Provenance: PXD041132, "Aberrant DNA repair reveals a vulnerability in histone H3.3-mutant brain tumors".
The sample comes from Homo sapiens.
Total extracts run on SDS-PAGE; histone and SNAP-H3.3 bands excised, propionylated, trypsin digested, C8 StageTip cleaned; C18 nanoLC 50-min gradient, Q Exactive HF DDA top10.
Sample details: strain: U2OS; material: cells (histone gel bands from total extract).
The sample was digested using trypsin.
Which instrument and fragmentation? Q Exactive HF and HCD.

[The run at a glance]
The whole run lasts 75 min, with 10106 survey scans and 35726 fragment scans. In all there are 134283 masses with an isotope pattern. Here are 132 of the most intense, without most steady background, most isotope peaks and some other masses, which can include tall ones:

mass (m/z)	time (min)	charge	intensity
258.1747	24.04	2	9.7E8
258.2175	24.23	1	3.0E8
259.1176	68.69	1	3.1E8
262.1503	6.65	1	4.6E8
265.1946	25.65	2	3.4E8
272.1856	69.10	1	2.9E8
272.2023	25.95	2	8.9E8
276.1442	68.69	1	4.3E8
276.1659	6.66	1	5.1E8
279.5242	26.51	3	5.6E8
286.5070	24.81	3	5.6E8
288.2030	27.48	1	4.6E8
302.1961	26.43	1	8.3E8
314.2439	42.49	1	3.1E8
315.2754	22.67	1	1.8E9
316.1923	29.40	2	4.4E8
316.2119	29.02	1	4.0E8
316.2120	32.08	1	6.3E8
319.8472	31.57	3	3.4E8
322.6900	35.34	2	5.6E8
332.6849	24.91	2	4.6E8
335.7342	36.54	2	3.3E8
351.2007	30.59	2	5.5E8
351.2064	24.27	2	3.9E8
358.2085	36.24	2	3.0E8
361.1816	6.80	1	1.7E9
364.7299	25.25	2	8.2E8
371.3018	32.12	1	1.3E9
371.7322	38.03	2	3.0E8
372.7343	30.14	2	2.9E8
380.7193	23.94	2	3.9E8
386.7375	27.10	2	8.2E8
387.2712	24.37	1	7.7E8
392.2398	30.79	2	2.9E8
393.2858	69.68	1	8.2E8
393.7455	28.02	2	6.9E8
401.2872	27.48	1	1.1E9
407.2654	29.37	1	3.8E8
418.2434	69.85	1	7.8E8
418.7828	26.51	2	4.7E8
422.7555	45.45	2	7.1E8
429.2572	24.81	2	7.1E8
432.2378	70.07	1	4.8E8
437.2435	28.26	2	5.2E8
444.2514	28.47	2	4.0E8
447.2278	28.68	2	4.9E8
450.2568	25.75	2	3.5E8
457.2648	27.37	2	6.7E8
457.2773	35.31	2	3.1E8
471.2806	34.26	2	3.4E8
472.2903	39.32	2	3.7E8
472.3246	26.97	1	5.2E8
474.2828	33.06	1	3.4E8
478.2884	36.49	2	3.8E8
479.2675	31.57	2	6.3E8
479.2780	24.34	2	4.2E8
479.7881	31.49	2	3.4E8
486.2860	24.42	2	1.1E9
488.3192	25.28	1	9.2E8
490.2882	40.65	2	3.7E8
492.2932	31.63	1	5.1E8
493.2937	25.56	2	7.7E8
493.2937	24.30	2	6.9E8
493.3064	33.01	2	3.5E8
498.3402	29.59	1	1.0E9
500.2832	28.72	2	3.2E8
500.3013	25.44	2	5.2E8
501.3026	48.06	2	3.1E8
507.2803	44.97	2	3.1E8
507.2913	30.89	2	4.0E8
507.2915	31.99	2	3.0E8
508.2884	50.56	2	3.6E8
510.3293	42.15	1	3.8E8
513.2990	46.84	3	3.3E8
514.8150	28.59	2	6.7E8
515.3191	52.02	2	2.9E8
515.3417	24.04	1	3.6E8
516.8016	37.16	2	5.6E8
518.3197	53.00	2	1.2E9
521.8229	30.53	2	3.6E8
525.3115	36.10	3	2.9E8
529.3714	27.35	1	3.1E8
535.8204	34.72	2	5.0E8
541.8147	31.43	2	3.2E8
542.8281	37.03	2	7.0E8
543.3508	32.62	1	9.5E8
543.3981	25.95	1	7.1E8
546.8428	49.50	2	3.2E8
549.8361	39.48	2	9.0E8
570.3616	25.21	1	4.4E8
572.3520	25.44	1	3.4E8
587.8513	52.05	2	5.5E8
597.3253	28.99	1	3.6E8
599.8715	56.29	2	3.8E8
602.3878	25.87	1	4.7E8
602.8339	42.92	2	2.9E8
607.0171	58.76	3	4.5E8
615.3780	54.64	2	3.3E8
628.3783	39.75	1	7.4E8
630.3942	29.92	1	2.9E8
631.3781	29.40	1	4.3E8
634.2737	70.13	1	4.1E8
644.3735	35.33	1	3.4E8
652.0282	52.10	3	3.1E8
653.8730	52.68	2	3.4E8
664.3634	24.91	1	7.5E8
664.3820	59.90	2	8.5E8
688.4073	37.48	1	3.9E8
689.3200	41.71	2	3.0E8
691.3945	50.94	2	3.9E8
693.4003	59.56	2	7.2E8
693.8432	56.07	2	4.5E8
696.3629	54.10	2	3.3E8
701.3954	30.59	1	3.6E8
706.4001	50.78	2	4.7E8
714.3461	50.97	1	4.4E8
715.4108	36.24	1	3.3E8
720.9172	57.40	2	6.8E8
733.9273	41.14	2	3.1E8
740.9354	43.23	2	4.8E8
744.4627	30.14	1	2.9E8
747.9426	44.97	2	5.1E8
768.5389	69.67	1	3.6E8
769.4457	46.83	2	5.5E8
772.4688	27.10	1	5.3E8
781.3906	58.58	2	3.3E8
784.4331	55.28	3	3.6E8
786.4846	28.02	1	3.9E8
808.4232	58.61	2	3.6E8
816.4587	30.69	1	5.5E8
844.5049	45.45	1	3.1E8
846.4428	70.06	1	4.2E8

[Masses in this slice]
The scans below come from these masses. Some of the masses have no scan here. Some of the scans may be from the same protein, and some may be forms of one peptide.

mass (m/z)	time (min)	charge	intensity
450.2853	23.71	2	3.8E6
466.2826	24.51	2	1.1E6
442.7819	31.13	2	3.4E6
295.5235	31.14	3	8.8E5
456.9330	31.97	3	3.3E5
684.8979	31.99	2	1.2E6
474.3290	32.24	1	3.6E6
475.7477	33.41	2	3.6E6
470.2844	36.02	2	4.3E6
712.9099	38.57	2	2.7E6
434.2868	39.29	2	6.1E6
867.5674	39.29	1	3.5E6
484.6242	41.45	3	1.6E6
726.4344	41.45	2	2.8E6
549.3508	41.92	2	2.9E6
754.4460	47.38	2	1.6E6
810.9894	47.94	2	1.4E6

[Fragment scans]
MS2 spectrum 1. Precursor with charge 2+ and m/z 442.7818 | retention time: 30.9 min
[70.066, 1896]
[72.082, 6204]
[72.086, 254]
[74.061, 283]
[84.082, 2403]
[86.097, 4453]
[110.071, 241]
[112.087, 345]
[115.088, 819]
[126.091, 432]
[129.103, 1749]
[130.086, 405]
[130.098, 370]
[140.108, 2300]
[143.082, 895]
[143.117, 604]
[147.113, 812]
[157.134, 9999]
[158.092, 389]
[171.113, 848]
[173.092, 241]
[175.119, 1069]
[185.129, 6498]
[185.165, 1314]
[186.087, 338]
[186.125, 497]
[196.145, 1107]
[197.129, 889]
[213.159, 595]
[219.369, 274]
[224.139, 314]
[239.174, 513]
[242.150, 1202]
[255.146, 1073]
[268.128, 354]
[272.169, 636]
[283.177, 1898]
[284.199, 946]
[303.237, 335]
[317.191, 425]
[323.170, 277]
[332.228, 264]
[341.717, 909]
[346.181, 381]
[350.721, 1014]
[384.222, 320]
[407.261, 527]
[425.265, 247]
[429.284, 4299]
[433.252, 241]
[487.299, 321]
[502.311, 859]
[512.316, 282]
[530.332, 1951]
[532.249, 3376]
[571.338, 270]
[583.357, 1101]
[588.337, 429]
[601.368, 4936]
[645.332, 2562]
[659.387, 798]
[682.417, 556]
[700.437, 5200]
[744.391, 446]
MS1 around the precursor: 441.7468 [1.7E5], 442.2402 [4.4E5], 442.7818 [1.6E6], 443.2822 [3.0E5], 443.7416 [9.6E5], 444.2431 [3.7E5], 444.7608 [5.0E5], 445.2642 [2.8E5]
Top hit: ALVATPGKK
Chance of being right: 0.99
Could also be: -
Protein: Nucleolin (NCL, P19338)
Peaks accounted for:
[70.066, 1896] = imm. P
[72.082, 6204] = imm. V
[72.086, 254] = ?
[74.061, 283] = imm. T
[84.082, 2403] = imm. K-NH3
[86.097, 4453] = imm. L/I
[110.071, 241] = ?
[112.087, 345] = ?
[115.088, 819] = ?
[126.091, 432] = ?
[129.103, 1749] = y1-H2O
[130.086, 405] = y1-NH3
[130.098, 370] = ?
[140.108, 2300] = ?
[143.082, 895] = ?
[143.117, 604] = internal-VA-CO
[147.113, 812] = y1
[157.134, 9999] = a2
[158.092, 389] = ?
[171.113, 848] = internal-VA
[173.092, 241] = internal-AT
[175.119, 1069] = ?
[185.129, 6498] = b2
[185.165, 1314] = internal-LV-CO
[186.087, 338] = ?
[186.125, 497] = internal-GK
[196.145, 1107] = ?
[197.129, 889] = ?
[213.159, 595] = internal-LV
[219.369, 274] = ?
[224.139, 314] = ?
[239.174, 513] = ?
[242.150, 1202] = ?
[255.146, 1073] = ?
[268.128, 354] = ?
[272.169, 636] = ?
[283.177, 1898] = internal-PGK
[284.199, 946] = b3
[303.237, 335] = ?
[317.191, 425] = ?
[323.170, 277] = ?
[332.228, 264] = y3
[341.717, 909] = y7-H2O++
[346.181, 381] = ?
[350.721, 1014] = y7++
[384.222, 320] = internal-TPGK
[407.261, 527] = y8++
[425.265, 247] = ?
[429.284, 4299] = y4
[433.252, 241] = ?
[487.299, 321] = ?
[502.311, 859] = ?
[512.316, 282] = y5-H2O
[530.332, 1951] = y5
[532.249, 3376] = ?
[571.338, 270] = ?
[583.357, 1101] = y6-H2O
[588.337, 429] = ?
[601.368, 4936] = y6
[645.332, 2562] = ?
[659.387, 798] = ?
[682.417, 556] = ?
[700.437, 5200] = y7
[744.391, 446] = ?

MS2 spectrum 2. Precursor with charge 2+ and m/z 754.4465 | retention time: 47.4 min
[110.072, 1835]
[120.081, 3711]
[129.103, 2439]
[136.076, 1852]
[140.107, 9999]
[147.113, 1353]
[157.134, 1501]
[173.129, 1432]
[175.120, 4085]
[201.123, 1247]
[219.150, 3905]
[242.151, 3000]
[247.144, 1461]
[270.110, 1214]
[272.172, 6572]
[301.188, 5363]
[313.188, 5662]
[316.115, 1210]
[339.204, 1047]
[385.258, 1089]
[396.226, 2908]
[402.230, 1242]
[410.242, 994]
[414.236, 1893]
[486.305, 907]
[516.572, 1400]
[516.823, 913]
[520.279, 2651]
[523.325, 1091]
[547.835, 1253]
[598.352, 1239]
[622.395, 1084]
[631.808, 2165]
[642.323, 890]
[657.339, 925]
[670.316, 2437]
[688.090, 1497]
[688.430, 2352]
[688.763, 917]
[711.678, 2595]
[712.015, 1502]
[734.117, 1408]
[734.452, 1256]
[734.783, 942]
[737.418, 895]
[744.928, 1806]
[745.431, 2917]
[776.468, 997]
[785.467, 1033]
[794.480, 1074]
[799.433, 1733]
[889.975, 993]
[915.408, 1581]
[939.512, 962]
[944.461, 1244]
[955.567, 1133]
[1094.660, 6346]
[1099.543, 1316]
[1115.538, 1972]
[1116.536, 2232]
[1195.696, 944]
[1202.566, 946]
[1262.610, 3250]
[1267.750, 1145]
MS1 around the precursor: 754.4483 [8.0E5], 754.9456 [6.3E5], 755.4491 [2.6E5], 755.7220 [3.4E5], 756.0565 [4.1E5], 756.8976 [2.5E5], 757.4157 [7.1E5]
Top hit: K(prop)GATPGK(prop)ALVATPGK
Chance of being right: 0.40
Could also be: -
Protein: Nucleolin (NCL, P19338), if the peptide is right
Peaks accounted for:
[110.072, 1835] = ?
[120.081, 3711] = ?
[129.103, 2439] = y1-H2O
[136.076, 1852] = ?
[140.107, 9999] = ?
[147.113, 1353] = y1
[157.134, 1501] = a1
[173.129, 1432] = ?
[175.120, 4085] = ?
[201.123, 1247] = ?
[219.150, 3905] = ?
[242.151, 3000] = b2
[247.144, 1461] = ?
[270.110, 1214] = ?
[272.172, 6572] = ?
[301.188, 5363] = y3
[313.188, 5662] = b3
[316.115, 1210] = ?
[339.204, 1047] = internal-PGK(prop)
[385.258, 1089] = ?
[396.226, 2908] = b4-H2O
[402.230, 1242] = ?
[410.242, 994] = internal-PGK(prop)A
[414.236, 1893] = b4
[486.305, 907] = ?
[516.572, 1400] = ?
[516.823, 913] = ?
[520.279, 2651] = ?
[523.325, 1091] = internal-PGK(prop)AL
[547.835, 1253] = y11++
[598.352, 1239] = y12++
[622.395, 1084] = internal-PGK(prop)ALV
[631.808, 2165] = ?
[642.323, 890] = ?
[657.339, 925] = ?
[670.316, 2437] = ?
[688.090, 1497] = ?
[688.430, 2352] = ?
[688.763, 917] = ?
[711.678, 2595] = ?
[712.015, 1502] = ?
[734.117, 1408] = ?
[734.452, 1256] = ?
[734.783, 942] = ?
[737.418, 895] = ?
[744.928, 1806] = ?
[745.431, 2917] = ?
[776.468, 997] = ?
[785.467, 1033] = ?
[794.480, 1074] = ?
[799.433, 1733] = ?
[889.975, 993] = ?
[915.408, 1581] = ?
[939.512, 962] = ?
[944.461, 1244] = ?
[955.567, 1133] = ?
[1094.660, 6346] = y11
[1099.543, 1316] = ?
[1115.538, 1972] = ?
[1116.536, 2232] = ?
[1195.696, 944] = ?
[1202.566, 946] = ?
[1262.610, 3250] = ?
[1267.750, 1145] = ?

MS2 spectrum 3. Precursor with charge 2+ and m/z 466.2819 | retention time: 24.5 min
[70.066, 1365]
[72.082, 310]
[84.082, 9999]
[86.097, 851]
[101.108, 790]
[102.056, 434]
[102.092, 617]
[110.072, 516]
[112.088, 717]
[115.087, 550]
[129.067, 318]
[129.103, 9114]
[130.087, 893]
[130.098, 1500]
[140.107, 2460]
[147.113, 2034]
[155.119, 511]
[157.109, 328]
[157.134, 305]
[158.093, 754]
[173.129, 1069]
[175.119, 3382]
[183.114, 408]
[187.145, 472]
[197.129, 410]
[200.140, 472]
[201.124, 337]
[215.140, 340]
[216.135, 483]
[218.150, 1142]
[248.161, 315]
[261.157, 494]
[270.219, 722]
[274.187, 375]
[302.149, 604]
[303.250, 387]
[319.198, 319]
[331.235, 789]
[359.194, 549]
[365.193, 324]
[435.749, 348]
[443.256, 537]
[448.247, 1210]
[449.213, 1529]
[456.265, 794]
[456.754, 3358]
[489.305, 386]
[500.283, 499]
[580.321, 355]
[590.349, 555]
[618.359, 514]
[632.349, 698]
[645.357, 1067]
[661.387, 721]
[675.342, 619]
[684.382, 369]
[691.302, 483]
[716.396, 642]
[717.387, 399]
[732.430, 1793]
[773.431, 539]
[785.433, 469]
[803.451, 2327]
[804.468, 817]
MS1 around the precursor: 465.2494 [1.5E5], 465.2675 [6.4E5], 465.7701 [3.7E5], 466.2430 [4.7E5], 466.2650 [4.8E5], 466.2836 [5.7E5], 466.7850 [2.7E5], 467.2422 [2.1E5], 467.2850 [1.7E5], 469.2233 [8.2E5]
Top hit: KAAATSAK(prop)K
Chance of being right: 0.90
Could also be: -
Protein: Nucleolin (NCL, P19338)
Peaks accounted for:
[70.066, 1365] = ?
[72.082, 310] = ?
[84.082, 9999] = imm. K-NH3
[86.097, 851] = ?
[101.108, 790] = a1
[102.056, 434] = ?
[102.092, 617] = ?
[110.072, 516] = ?
[112.088, 717] = ?
[115.087, 550] = ?
[129.067, 318] = ?
[129.103, 9114] = y1-H2O
[130.087, 893] = y1-NH3
[130.098, 1500] = ?
[140.107, 2460] = ?
[147.113, 2034] = y1
[155.119, 511] = ?
[157.109, 328] = ?
[157.134, 305] = ?
[158.093, 754] = ?
[173.129, 1069] = ?
[175.119, 3382] = ?
[183.114, 408] = b2-NH3
[187.145, 472] = ?
[197.129, 410] = ?
[200.140, 472] = b2
[201.124, 337] = ?
[215.140, 340] = ?
[216.135, 483] = ?
[218.150, 1142] = ?
[248.161, 315] = ?
[261.157, 494] = ?
[270.219, 722] = ?
[274.187, 375] = ?
[302.149, 604] = ?
[303.250, 387] = ?
[319.198, 319] = ?
[331.235, 789] = y2
[359.194, 549] = ?
[365.193, 324] = ?
[435.749, 348] = ?
[443.256, 537] = b5
[448.247, 1210] = ?
[449.213, 1529] = ?
[456.265, 794] = ?
[456.754, 3358] = ?
[489.305, 386] = y4
[500.283, 499] = ?
[580.321, 355] = ?
[590.349, 555] = y5
[618.359, 514] = ?
[632.349, 698] = ?
[645.357, 1067] = ?
[661.387, 721] = y6
[675.342, 619] = ?
[684.382, 369] = ?
[691.302, 483] = ?
[716.396, 642] = ?
[717.387, 399] = ?
[732.430, 1793] = y7
[773.431, 539] = ?
[785.433, 469] = ?
[803.451, 2327] = y8
[804.468, 817] = ?

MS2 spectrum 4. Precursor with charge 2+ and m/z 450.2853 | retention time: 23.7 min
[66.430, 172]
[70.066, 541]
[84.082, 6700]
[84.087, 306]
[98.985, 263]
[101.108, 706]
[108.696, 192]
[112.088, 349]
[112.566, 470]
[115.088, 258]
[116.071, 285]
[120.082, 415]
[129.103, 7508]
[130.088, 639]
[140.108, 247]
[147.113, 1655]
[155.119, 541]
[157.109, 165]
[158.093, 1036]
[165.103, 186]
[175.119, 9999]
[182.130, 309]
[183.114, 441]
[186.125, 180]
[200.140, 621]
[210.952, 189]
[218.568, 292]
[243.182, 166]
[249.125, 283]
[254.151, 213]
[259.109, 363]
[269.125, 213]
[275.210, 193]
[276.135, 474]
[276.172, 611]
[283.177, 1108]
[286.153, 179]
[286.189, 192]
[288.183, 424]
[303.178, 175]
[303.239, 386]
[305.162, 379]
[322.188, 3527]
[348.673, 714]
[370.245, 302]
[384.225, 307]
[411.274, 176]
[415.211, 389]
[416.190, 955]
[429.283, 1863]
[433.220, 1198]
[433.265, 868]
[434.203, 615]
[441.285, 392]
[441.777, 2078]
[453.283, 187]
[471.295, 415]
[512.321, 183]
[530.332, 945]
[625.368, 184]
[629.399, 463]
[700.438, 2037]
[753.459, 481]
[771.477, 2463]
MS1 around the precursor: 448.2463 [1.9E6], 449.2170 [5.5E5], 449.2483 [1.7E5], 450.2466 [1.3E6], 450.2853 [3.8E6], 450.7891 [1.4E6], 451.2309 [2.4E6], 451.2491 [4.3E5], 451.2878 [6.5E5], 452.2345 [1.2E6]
Top hit: KAAVTPGKK
Chance of being right: 0.99
Could also be: -
Protein: Nucleolin (NCL, P19338)
Peaks accounted for:
[66.430, 172] = ?
[70.066, 541] = imm. P
[84.082, 6700] = imm. K-NH3
[84.087, 306] = ?
[98.985, 263] = ?
[101.108, 706] = a1
[108.696, 192] = ?
[112.088, 349] = ?
[112.566, 470] = ?
[115.088, 258] = ?
[116.071, 285] = ?
[120.082, 415] = ?
[129.103, 7508] = y1-H2O
[130.088, 639] = y1-NH3
[140.108, 247] = ?
[147.113, 1655] = y1
[155.119, 541] = ?
[157.109, 165] = ?
[158.093, 1036] = ?
[165.103, 186] = ?
[175.119, 9999] = ?
[182.130, 309] = b2-H2O
[183.114, 441] = b2-NH3
[186.125, 180] = ?
[200.140, 621] = b2
[210.952, 189] = ?
[218.568, 292] = ?
[243.182, 166] = a3
[249.125, 283] = ?
[254.151, 213] = b3-NH3
[259.109, 363] = ?
[269.125, 213] = ?
[275.210, 193] = y2
[276.135, 474] = ?
[276.172, 611] = ?
[283.177, 1108] = internal-PGK
[286.153, 179] = ?
[286.189, 192] = ?
[288.183, 424] = ?
[303.178, 175] = ?
[303.239, 386] = ?
[305.162, 379] = ?
[322.188, 3527] = ?
[348.673, 714] = ?
[370.245, 302] = b4
[384.225, 307] = internal-TPGK
[411.274, 176] = y4-H2O
[415.211, 389] = ?
[416.190, 955] = ?
[429.283, 1863] = y4
[433.220, 1198] = ?
[433.265, 868] = ?
[434.203, 615] = ?
[441.285, 392] = precursor-H2O++
[441.777, 2078] = precursor-NH3++
[453.283, 187] = b5-H2O
[471.295, 415] = b5
[512.321, 183] = y5-H2O
[530.332, 945] = y5
[625.368, 184] = b7
[629.399, 463] = y6
[700.438, 2037] = y7
[753.459, 481] = b8
[771.477, 2463] = y8

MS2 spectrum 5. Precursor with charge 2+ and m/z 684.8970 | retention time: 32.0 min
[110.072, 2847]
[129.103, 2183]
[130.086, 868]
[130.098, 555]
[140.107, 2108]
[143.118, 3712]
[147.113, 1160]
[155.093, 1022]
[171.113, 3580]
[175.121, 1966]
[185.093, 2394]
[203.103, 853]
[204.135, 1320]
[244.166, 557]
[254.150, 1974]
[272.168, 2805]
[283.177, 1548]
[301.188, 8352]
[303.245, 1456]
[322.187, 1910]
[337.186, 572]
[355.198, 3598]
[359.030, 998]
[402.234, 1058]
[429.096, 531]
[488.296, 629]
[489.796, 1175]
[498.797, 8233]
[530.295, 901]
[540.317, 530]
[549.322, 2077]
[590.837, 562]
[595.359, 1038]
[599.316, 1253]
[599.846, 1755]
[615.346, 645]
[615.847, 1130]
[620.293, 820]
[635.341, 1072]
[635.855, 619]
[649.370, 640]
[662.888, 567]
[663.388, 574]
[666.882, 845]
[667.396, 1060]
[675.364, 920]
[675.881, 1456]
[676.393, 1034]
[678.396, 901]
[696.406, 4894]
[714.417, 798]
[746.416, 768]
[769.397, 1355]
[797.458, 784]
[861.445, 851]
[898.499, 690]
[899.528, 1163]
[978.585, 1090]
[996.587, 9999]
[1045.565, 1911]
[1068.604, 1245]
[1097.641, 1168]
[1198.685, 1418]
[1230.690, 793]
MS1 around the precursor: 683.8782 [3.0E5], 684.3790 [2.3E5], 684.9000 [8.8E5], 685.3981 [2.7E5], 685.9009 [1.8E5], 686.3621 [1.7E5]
Top hit: AVTTPGKK(prop)GATPGK
Chance of being right: 0.85
Could also be: -
Protein: Nucleolin (NCL, P19338)
Peaks accounted for:
[110.072, 2847] = ?
[129.103, 2183] = y1-H2O
[130.086, 868] = y1-NH3
[130.098, 555] = ?
[140.107, 2108] = ?
[143.118, 3712] = a2
[147.113, 1160] = y1
[155.093, 1022] = ?
[171.113, 3580] = b2
[175.121, 1966] = ?
[185.093, 2394] = internal-TT-H2O
[203.103, 853] = internal-TT
[204.135, 1320] = y2
[244.166, 557] = a3
[254.150, 1974] = b3-H2O
[272.168, 2805] = ?
[283.177, 1548] = y3-H2O
[301.188, 8352] = y3
[303.245, 1456] = ?
[322.187, 1910] = ?
[337.186, 572] = ?
[355.198, 3598] = b4-H2O
[359.030, 998] = ?
[402.234, 1058] = y4
[429.096, 531] = ?
[488.296, 629] = ?
[489.796, 1175] = y10-H2O++
[498.797, 8233] = y10++
[530.295, 901] = y6
[540.317, 530] = y11-H2O++
[549.322, 2077] = y11++
[590.837, 562] = y12-H2O++
[595.359, 1038] = internal-PGKK(prop)GA
[599.316, 1253] = ?
[599.846, 1755] = y12++
[615.346, 645] = ?
[615.847, 1130] = ?
[620.293, 820] = ?
[635.341, 1072] = ?
[635.855, 619] = ?
[649.370, 640] = ?
[662.888, 567] = ?
[663.388, 574] = ?
[666.882, 845] = ?
[667.396, 1060] = ?
[675.364, 920] = ?
[675.881, 1456] = ?
[676.393, 1034] = ?
[678.396, 901] = ?
[696.406, 4894] = y7-H2O
[714.417, 798] = y7
[746.416, 768] = ?
[769.397, 1355] = ?
[797.458, 784] = ?
[861.445, 851] = ?
[898.499, 690] = ?
[899.528, 1163] = y9
[978.585, 1090] = y10-H2O
[996.587, 9999] = y10
[1045.565, 1911] = ?
[1068.604, 1245] = b11
[1097.641, 1168] = y11
[1198.685, 1418] = y12
[1230.690, 793] = ?

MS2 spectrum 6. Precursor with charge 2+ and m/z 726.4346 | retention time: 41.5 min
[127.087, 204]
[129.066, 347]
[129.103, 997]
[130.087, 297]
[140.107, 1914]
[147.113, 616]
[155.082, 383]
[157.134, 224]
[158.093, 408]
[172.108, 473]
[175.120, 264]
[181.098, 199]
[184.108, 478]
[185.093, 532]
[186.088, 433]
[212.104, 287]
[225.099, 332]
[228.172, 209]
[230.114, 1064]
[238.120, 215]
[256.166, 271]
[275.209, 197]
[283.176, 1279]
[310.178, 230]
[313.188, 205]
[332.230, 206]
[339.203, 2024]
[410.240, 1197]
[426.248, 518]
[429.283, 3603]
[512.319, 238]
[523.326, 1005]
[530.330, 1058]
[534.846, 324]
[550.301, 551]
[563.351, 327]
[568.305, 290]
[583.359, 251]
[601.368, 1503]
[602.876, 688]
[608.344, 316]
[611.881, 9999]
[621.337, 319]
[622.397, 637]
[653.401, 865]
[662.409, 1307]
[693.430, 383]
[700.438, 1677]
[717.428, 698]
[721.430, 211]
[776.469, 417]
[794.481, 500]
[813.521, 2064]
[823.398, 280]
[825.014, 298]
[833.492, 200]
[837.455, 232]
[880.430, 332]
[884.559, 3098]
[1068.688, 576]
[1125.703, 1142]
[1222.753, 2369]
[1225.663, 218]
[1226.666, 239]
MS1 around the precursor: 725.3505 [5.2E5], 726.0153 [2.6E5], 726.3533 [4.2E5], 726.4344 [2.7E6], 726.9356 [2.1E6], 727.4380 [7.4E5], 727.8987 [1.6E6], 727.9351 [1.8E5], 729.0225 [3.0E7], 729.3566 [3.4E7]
Against scan 1, the neutral mass is about 567.31 Da heavier. Shared peaks include scan 1's y1, y3, y4, y5, y6 and y7.
Top hit: GATPGK(prop)ALVATPGKK
Chance of being right: 0.90
Could also be: -
Protein: Nucleolin (NCL, P19338)
Peaks accounted for:
[127.087, 204] = internal-PG-CO
[129.066, 347] = b2
[129.103, 997] = y1-H2O
[130.087, 297] = y1-NH3
[140.107, 1914] = ?
[147.113, 616] = y1
[155.082, 383] = internal-PG
[157.134, 224] = ?
[158.093, 408] = ?
[172.108, 473] = ?
[175.120, 264] = ?
[181.098, 199] = ?
[184.108, 478] = ?
[185.093, 532] = ?
[186.088, 433] = ?
[212.104, 287] = b3-H2O
[225.099, 332] = ?
[228.172, 209] = internal-K(prop)A-CO
[230.114, 1064] = b3
[238.120, 215] = ?
[256.166, 271] = internal-K(prop)A
[275.209, 197] = y2
[283.176, 1279] = internal-PGK
[310.178, 230] = ?
[313.188, 205] = internal-GK(prop)A
[332.230, 206] = y3
[339.203, 2024] = internal-PGK(prop)
[410.240, 1197] = internal-PGK(prop)A
[426.248, 518] = ?
[429.283, 3603] = y4
[512.319, 238] = y5-H2O
[523.326, 1005] = internal-PGK(prop)AL
[530.330, 1058] = y5
[534.846, 324] = y10++
[550.301, 551] = b6-H2O
[563.351, 327] = y11++
[568.305, 290] = b6
[583.359, 251] = y6-H2O
[601.368, 1503] = y6
[602.876, 688] = y12-H2O++
[608.344, 316] = ?
[611.881, 9999] = y12++
[621.337, 319] = b7-H2O
[622.397, 637] = internal-PGK(prop)ALV
[653.401, 865] = y13-H2O++
[662.409, 1307] = y13++
[693.430, 383] = ?
[700.438, 1677] = y7
[717.428, 698] = precursor-H2O++
[721.430, 211] = ?
[776.469, 417] = ?
[794.481, 500] = ?
[813.521, 2064] = y8
[823.398, 280] = ?
[825.014, 298] = ?
[833.492, 200] = b9-H2O
[837.455, 232] = ?
[880.430, 332] = ?
[884.559, 3098] = y9
[1068.688, 576] = y10
[1125.703, 1142] = y11
[1222.753, 2369] = y12
[1225.663, 218] = ?
[1226.666, 239] = ?

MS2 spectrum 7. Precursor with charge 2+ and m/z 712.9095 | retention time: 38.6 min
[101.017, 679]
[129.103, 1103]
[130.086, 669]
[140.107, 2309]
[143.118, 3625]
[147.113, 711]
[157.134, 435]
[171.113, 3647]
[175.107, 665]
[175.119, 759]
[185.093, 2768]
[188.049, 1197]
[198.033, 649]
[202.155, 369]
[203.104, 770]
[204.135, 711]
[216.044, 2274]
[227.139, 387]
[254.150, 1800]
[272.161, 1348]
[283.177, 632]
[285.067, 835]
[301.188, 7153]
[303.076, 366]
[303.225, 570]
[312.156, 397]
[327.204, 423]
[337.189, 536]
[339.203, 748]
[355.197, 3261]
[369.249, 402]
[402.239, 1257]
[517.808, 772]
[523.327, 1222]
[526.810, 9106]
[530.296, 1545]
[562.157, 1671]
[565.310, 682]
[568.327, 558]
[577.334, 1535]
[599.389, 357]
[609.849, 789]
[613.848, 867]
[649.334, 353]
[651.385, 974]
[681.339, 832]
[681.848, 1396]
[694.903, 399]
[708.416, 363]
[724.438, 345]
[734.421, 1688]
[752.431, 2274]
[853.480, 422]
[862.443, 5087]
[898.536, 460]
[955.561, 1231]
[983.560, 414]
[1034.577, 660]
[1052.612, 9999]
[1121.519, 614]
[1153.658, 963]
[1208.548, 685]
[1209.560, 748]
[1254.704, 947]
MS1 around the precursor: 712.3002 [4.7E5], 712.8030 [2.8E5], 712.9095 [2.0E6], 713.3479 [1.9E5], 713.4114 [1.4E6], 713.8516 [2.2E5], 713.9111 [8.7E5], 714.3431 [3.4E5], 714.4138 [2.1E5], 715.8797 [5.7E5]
Against scan 5, this peptide measures about 56.02 Da heavier. Recurring here: scan 5's b2, y1, y2, y3, y4 and y6. Moved by the same mass, divided by the ion's charge: that scan's y9 to 955.561, y10 to 1052.612, y10++ to 526.810, y11 to 1153.658, y11++ to 577.334.
Top hit: AVTTPGK(prop)K(prop)GATPGK
Chance of being right: 0.90
Could also be: -
Protein: Nucleolin (NCL, P19338)
Peaks accounted for:
[101.017, 679] = ?
[129.103, 1103] = y1-H2O
[130.086, 669] = y1-NH3
[140.107, 2309] = ?
[143.118, 3625] = a2
[147.113, 711] = y1
[157.134, 435] = ?
[171.113, 3647] = b2
[175.107, 665] = internal-TT-CO
[175.119, 759] = ?
[185.093, 2768] = internal-TT-H2O
[188.049, 1197] = ?
[198.033, 649] = ?
[202.155, 369] = ?
[203.104, 770] = internal-TT
[204.135, 711] = y2
[216.044, 2274] = ?
[227.139, 387] = ?
[254.150, 1800] = b3-H2O
[272.161, 1348] = b3
[283.177, 632] = y3-H2O
[285.067, 835] = ?
[301.188, 7153] = y3
[303.076, 366] = ?
[303.225, 570] = ?
[312.156, 397] = ?
[327.204, 423] = ?
[337.189, 536] = ?
[339.203, 748] = internal-PGK(prop)
[355.197, 3261] = b4-H2O
[369.249, 402] = internal-K(prop)K(prop)
[402.239, 1257] = y4
[517.808, 772] = y10-H2O++
[523.327, 1222] = internal-PGK(prop)K(prop)
[526.810, 9106] = y10++
[530.296, 1545] = y6
[562.157, 1671] = ?
[565.310, 682] = ?
[568.327, 558] = y11-H2O++
[577.334, 1535] = y11++
[599.389, 357] = ?
[609.849, 789] = ?
[613.848, 867] = ?
[649.334, 353] = ?
[651.385, 974] = internal-PGK(prop)K(prop)GA
[681.339, 832] = ?
[681.848, 1396] = ?
[694.903, 399] = ?
[708.416, 363] = ?
[724.438, 345] = ?
[734.421, 1688] = ?
[752.431, 2274] = ?
[853.480, 422] = ?
[862.443, 5087] = ?
[898.536, 460] = y8
[955.561, 1231] = y9
[983.560, 414] = ?
[1034.577, 660] = ?
[1052.612, 9999] = y10
[1121.519, 614] = ?
[1153.658, 963] = y11
[1208.548, 685] = ?
[1209.560, 748] = ?
[1254.704, 947] = y12

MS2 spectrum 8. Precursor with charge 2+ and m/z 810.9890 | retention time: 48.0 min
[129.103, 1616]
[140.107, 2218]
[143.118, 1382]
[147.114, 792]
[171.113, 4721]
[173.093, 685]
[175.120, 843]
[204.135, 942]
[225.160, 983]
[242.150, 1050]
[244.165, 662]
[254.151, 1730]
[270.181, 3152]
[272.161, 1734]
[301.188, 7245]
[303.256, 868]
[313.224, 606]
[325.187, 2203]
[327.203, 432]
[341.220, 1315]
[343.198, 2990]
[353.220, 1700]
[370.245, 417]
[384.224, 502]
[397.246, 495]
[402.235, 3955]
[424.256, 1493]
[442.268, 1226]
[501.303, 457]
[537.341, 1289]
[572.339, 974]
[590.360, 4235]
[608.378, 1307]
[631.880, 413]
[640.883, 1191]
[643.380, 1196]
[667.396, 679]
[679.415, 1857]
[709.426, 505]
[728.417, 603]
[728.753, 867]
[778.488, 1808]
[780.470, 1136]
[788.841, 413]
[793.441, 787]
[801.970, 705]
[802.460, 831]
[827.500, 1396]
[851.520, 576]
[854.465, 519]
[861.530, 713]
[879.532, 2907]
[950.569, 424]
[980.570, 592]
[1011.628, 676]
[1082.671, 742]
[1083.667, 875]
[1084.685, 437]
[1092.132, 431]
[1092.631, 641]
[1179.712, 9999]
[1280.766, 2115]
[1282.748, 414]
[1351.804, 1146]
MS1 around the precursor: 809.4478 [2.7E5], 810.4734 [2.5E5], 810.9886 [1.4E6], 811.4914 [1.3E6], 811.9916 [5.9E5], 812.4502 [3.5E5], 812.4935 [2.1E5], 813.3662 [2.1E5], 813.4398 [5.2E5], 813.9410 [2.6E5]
Top hit: VAVATPAK(prop)K(prop)AAVTPGK
Chance of being right: 0.90
Could also be: -
Protein: Nucleolin (NCL, P19338)
Peaks accounted for:
[129.103, 1616] = y1-H2O
[140.107, 2218] = ?
[143.118, 1382] = a2
[147.114, 792] = y1
[171.113, 4721] = b2
[173.093, 685] = internal-AT
[175.120, 843] = ?
[204.135, 942] = y2
[225.160, 983] = ?
[242.150, 1050] = internal-AVA
[244.165, 662] = ?
[254.151, 1730] = internal-VAT-H2O
[270.181, 3152] = b3
[272.161, 1734] = internal-VAT
[301.188, 7245] = y3
[303.256, 868] = ?
[313.224, 606] = a4
[325.187, 2203] = ?
[327.203, 432] = internal-K(prop)AA
[341.220, 1315] = b4
[343.198, 2990] = internal-AVAT
[353.220, 1700] = internal-PAK(prop)
[370.245, 417] = ?
[384.224, 502] = y4-H2O
[397.246, 495] = ?
[402.235, 3955] = y4
[424.256, 1493] = b5-H2O
[442.268, 1226] = b5
[501.303, 457] = y5
[537.341, 1289] = internal-PAK(prop)K(prop)
[572.339, 974] = y6
[590.360, 4235] = y11++
[608.378, 1307] = internal-PAK(prop)K(prop)A
[631.880, 413] = y12-H2O++
[640.883, 1191] = y12++
[643.380, 1196] = y7
[667.396, 679] = y13-H2O++
[679.415, 1857] = internal-PAK(prop)K(prop)AA
[709.426, 505] = b14++
[728.417, 603] = ?
[728.753, 867] = ?
[778.488, 1808] = ?
[780.470, 1136] = ?
[788.841, 413] = ?
[793.441, 787] = ?
[801.970, 705] = ?
[802.460, 831] = ?
[827.500, 1396] = y8
[851.520, 576] = ?
[854.465, 519] = ?
[861.530, 713] = ?
[879.532, 2907] = ?
[950.569, 424] = ?
[980.570, 592] = ?
[1011.628, 676] = y9
[1082.671, 742] = ?
[1083.667, 875] = ?
[1084.685, 437] = ?
[1092.132, 431] = ?
[1092.631, 641] = ?
[1179.712, 9999] = y11
[1280.766, 2115] = y12
[1282.748, 414] = ?
[1351.804, 1146] = y13

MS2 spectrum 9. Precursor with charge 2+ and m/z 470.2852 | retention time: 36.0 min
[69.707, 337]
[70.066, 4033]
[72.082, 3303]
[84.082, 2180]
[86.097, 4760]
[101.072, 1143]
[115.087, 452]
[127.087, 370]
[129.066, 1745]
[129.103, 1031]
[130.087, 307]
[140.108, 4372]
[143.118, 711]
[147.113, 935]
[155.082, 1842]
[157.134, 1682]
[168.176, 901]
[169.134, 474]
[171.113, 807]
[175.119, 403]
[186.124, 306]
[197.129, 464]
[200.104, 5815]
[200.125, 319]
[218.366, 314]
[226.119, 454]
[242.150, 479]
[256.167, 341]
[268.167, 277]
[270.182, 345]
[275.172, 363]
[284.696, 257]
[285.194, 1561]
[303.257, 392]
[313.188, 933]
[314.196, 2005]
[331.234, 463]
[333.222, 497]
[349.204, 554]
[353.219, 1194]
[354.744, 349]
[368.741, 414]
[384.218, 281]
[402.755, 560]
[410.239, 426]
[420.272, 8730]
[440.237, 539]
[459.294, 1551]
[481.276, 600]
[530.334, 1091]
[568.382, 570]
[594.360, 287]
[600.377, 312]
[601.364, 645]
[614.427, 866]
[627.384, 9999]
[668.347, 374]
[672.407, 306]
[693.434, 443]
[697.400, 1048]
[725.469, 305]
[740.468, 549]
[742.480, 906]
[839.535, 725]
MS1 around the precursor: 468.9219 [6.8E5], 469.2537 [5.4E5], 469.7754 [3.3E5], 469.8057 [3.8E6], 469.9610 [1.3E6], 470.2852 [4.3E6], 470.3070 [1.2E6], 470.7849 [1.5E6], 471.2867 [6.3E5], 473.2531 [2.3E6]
Top hit: GAAIPAK(prop)GAK
Chance of being right: 0.90
Could also be: -
Protein: Nucleolin (NCL, P19338)
Peaks accounted for:
[69.707, 337] = ?
[70.066, 4033] = imm. P
[72.082, 3303] = ?
[84.082, 2180] = imm. K-NH3
[86.097, 4760] = imm. L/I
[101.072, 1143] = a2
[115.087, 452] = ?
[127.087, 370] = ?
[129.066, 1745] = b2
[129.103, 1031] = y1-H2O
[130.087, 307] = y1-NH3
[140.108, 4372] = ?
[143.118, 711] = ?
[147.113, 935] = y1
[155.082, 1842] = ?
[157.134, 1682] = ?
[168.176, 901] = ?
[169.134, 474] = ?
[171.113, 807] = ?
[175.119, 403] = ?
[186.124, 306] = ?
[197.129, 464] = ?
[200.104, 5815] = b3
[200.125, 319] = ?
[218.366, 314] = ?
[226.119, 454] = ?
[242.150, 479] = internal-K(prop)G
[256.167, 341] = internal-AK(prop)
[268.167, 277] = ?
[270.182, 345] = ?
[275.172, 363] = y3
[284.696, 257] = ?
[285.194, 1561] = a4
[303.257, 392] = ?
[313.188, 933] = b4
[314.196, 2005] = y6++
[331.234, 463] = ?
[333.222, 497] = ?
[349.204, 554] = ?
[353.219, 1194] = internal-PAK(prop)
[354.744, 349] = ?
[368.741, 414] = ?
[384.218, 281] = ?
[402.755, 560] = ?
[410.239, 426] = b5
[420.272, 8730] = ?
[440.237, 539] = ?
[459.294, 1551] = y4
[481.276, 600] = b6
[530.334, 1091] = y5
[568.382, 570] = ?
[594.360, 287] = ?
[600.377, 312] = ?
[601.364, 645] = ?
[614.427, 866] = ?
[627.384, 9999] = y6
[668.347, 374] = ?
[672.407, 306] = ?
[693.434, 443] = ?
[697.400, 1048] = ?
[725.469, 305] = ?
[740.468, 549] = y7
[742.480, 906] = ?
[839.535, 725] = ?

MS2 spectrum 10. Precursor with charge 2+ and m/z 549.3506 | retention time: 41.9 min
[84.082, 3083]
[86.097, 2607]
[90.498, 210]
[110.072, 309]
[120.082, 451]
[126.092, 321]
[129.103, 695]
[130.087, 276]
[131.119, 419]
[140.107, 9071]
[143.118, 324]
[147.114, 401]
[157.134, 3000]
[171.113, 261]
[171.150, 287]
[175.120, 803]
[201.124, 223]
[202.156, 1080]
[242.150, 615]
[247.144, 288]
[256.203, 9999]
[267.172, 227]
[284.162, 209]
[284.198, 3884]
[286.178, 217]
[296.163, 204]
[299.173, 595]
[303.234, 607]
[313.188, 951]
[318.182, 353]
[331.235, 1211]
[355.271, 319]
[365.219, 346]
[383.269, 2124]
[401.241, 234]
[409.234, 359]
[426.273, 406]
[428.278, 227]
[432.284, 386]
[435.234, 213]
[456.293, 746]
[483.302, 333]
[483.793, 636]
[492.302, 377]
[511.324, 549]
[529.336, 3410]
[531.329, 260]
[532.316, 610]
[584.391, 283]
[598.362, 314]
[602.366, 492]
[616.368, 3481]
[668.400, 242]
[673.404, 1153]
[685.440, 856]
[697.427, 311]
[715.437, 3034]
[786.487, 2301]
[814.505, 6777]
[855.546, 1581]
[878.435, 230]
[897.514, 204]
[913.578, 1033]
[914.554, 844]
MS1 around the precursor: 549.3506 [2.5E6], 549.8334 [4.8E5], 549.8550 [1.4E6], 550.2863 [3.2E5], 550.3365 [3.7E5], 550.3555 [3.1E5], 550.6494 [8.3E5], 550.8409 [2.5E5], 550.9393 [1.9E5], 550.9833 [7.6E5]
Top hit: K(prop)VVVSPTK(prop)K
Chance of being right: 0.90
Could also be: -
Protein: Nucleolin (NCL, P19338)
Peaks accounted for:
[84.082, 3083] = imm. K-NH3
[86.097, 2607] = ?
[90.498, 210] = ?
[110.072, 309] = ?
[120.082, 451] = ?
[126.092, 321] = ?
[129.103, 695] = y1-H2O
[130.087, 276] = y1-NH3
[131.119, 419] = ?
[140.107, 9071] = ?
[143.118, 324] = ?
[147.114, 401] = y1
[157.134, 3000] = a1
[171.113, 261] = ?
[171.150, 287] = ?
[175.120, 803] = ?
[201.124, 223] = ?
[202.156, 1080] = ?
[242.150, 615] = ?
[247.144, 288] = ?
[256.203, 9999] = a2
[267.172, 227] = b2-NH3
[284.162, 209] = internal-VSP
[284.198, 3884] = b2
[286.178, 217] = internal-TK(prop)
[296.163, 204] = ?
[299.173, 595] = ?
[303.234, 607] = ?
[313.188, 951] = ?
[318.182, 353] = ?
[331.235, 1211] = y2
[355.271, 319] = a3
[365.219, 346] = ?
[383.269, 2124] = b3
[401.241, 234] = ?
[409.234, 359] = ?
[426.273, 406] = ?
[428.278, 227] = ?
[432.284, 386] = y3
[435.234, 213] = ?
[456.293, 746] = ?
[483.302, 333] = ?
[483.793, 636] = ?
[492.302, 377] = ?
[511.324, 549] = y4-H2O
[529.336, 3410] = y4
[531.329, 260] = ?
[532.316, 610] = ?
[584.391, 283] = ?
[598.362, 314] = y5-H2O
[602.366, 492] = ?
[616.368, 3481] = y5
[668.400, 242] = ?
[673.404, 1153] = ?
[685.440, 856] = ?
[697.427, 311] = y6-H2O
[715.437, 3034] = y6
[786.487, 2301] = ?
[814.505, 6777] = y7
[855.546, 1581] = ?
[878.435, 230] = ?
[897.514, 204] = ?
[913.578, 1033] = y8
[914.554, 844] = ?

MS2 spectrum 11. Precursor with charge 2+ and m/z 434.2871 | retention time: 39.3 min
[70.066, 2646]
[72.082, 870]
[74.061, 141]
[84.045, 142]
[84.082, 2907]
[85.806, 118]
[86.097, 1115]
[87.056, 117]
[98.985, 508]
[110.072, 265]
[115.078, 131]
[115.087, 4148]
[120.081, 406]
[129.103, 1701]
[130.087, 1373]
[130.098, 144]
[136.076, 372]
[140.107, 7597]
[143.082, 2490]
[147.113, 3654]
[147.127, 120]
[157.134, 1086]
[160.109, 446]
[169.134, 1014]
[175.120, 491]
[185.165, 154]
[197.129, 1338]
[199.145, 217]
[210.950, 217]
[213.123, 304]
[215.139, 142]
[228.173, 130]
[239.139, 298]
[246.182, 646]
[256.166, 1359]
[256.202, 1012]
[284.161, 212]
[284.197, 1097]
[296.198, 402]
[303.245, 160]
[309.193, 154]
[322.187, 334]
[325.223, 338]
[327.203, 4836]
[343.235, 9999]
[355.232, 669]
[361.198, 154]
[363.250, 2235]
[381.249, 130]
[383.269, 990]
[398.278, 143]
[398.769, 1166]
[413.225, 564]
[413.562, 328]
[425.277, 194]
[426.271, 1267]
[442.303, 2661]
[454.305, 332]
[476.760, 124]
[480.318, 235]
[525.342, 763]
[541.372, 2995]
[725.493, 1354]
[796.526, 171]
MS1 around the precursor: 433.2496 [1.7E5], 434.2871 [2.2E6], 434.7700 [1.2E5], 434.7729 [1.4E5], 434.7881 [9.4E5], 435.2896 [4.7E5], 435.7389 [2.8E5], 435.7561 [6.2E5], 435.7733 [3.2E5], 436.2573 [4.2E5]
Top hit: AAK(prop)VVPVK
Chance of being right: 0.90
Could also be: -
Protein: Nucleolin (NCL, P19338)
Peaks accounted for:
[70.066, 2646] = imm. P
[72.082, 870] = imm. V
[74.061, 141] = ?
[84.045, 142] = ?
[84.082, 2907] = imm. K-NH3
[85.806, 118] = ?
[86.097, 1115] = ?
[87.056, 117] = ?
[98.985, 508] = ?
[110.072, 265] = ?
[115.078, 131] = ?
[115.087, 4148] = a2
[120.081, 406] = ?
[129.103, 1701] = y1-H2O
[130.087, 1373] = y1-NH3
[130.098, 144] = ?
[136.076, 372] = ?
[140.107, 7597] = ?
[143.082, 2490] = b2
[147.113, 3654] = y1
[147.127, 120] = ?
[157.134, 1086] = ?
[160.109, 446] = ?
[169.134, 1014] = internal-VP-CO
[175.120, 491] = ?
[185.165, 154] = ?
[197.129, 1338] = internal-VP
[199.145, 217] = internal-VV
[210.950, 217] = ?
[213.123, 304] = ?
[215.139, 142] = ?
[228.173, 130] = y2-H2O
[239.139, 298] = ?
[246.182, 646] = y2
[256.166, 1359] = internal-AK(prop)
[256.202, 1012] = internal-K(prop)V-CO
[284.161, 212] = ?
[284.197, 1097] = internal-K(prop)V
[296.198, 402] = internal-VVP
[303.245, 160] = ?
[309.193, 154] = b3-H2O
[322.187, 334] = ?
[325.223, 338] = y3-H2O
[327.203, 4836] = b3
[343.235, 9999] = y3
[355.232, 669] = internal-AK(prop)V
[361.198, 154] = ?
[363.250, 2235] = y6++
[381.249, 130] = ?
[383.269, 990] = ?
[398.278, 143] = a4
[398.769, 1166] = y7++
[413.225, 564] = ?
[413.562, 328] = ?
[425.277, 194] = ?
[426.271, 1267] = b4
[442.303, 2661] = y4
[454.305, 332] = internal-AK(prop)VV
[476.760, 124] = ?
[480.318, 235] = internal-K(prop)VVP
[525.342, 763] = b5
[541.372, 2995] = y5
[725.493, 1354] = y6
[796.526, 171] = y7

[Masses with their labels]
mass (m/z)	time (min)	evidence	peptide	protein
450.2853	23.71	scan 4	KAAVTPGKK	NCL
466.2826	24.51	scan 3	KAAATSAK(prop)K	NCL
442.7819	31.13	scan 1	ALVATPGKK	NCL
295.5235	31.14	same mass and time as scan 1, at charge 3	ALVATPGKK	NCL
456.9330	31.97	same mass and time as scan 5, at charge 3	AVTTPGKK(prop)GATPGK	NCL
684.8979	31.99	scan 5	AVTTPGKK(prop)GATPGK	NCL
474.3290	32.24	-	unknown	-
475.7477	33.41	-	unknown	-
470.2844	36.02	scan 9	GAAIPAK(prop)GAK	NCL
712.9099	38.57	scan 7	AVTTPGK(prop)K(prop)GATPGK	NCL
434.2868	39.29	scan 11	AAK(prop)VVPVK	NCL
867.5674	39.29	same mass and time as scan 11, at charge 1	AAK(prop)VVPVK	NCL
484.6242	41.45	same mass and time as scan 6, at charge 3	GATPGK(prop)ALVATPGKK	NCL
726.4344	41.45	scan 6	GATPGK(prop)ALVATPGKK	NCL
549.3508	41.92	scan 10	K(prop)VVVSPTK(prop)K	NCL
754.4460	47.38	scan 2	K(prop)GATPGK(prop)ALVATPGK (only a guess)	NCL, if the peptide is right
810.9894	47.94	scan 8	VAVATPAK(prop)K(prop)AAVTPGK	NCL

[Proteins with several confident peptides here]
- Scans 1, 3, 4, 5, 6, 7, 8, 9, 10 and 11: 9 peptides of Nucleolin (NCL, P19338). These scans cover residues 55-88, 103-135 and 221-228 of its 710 residues. Scan 2 may belong here too.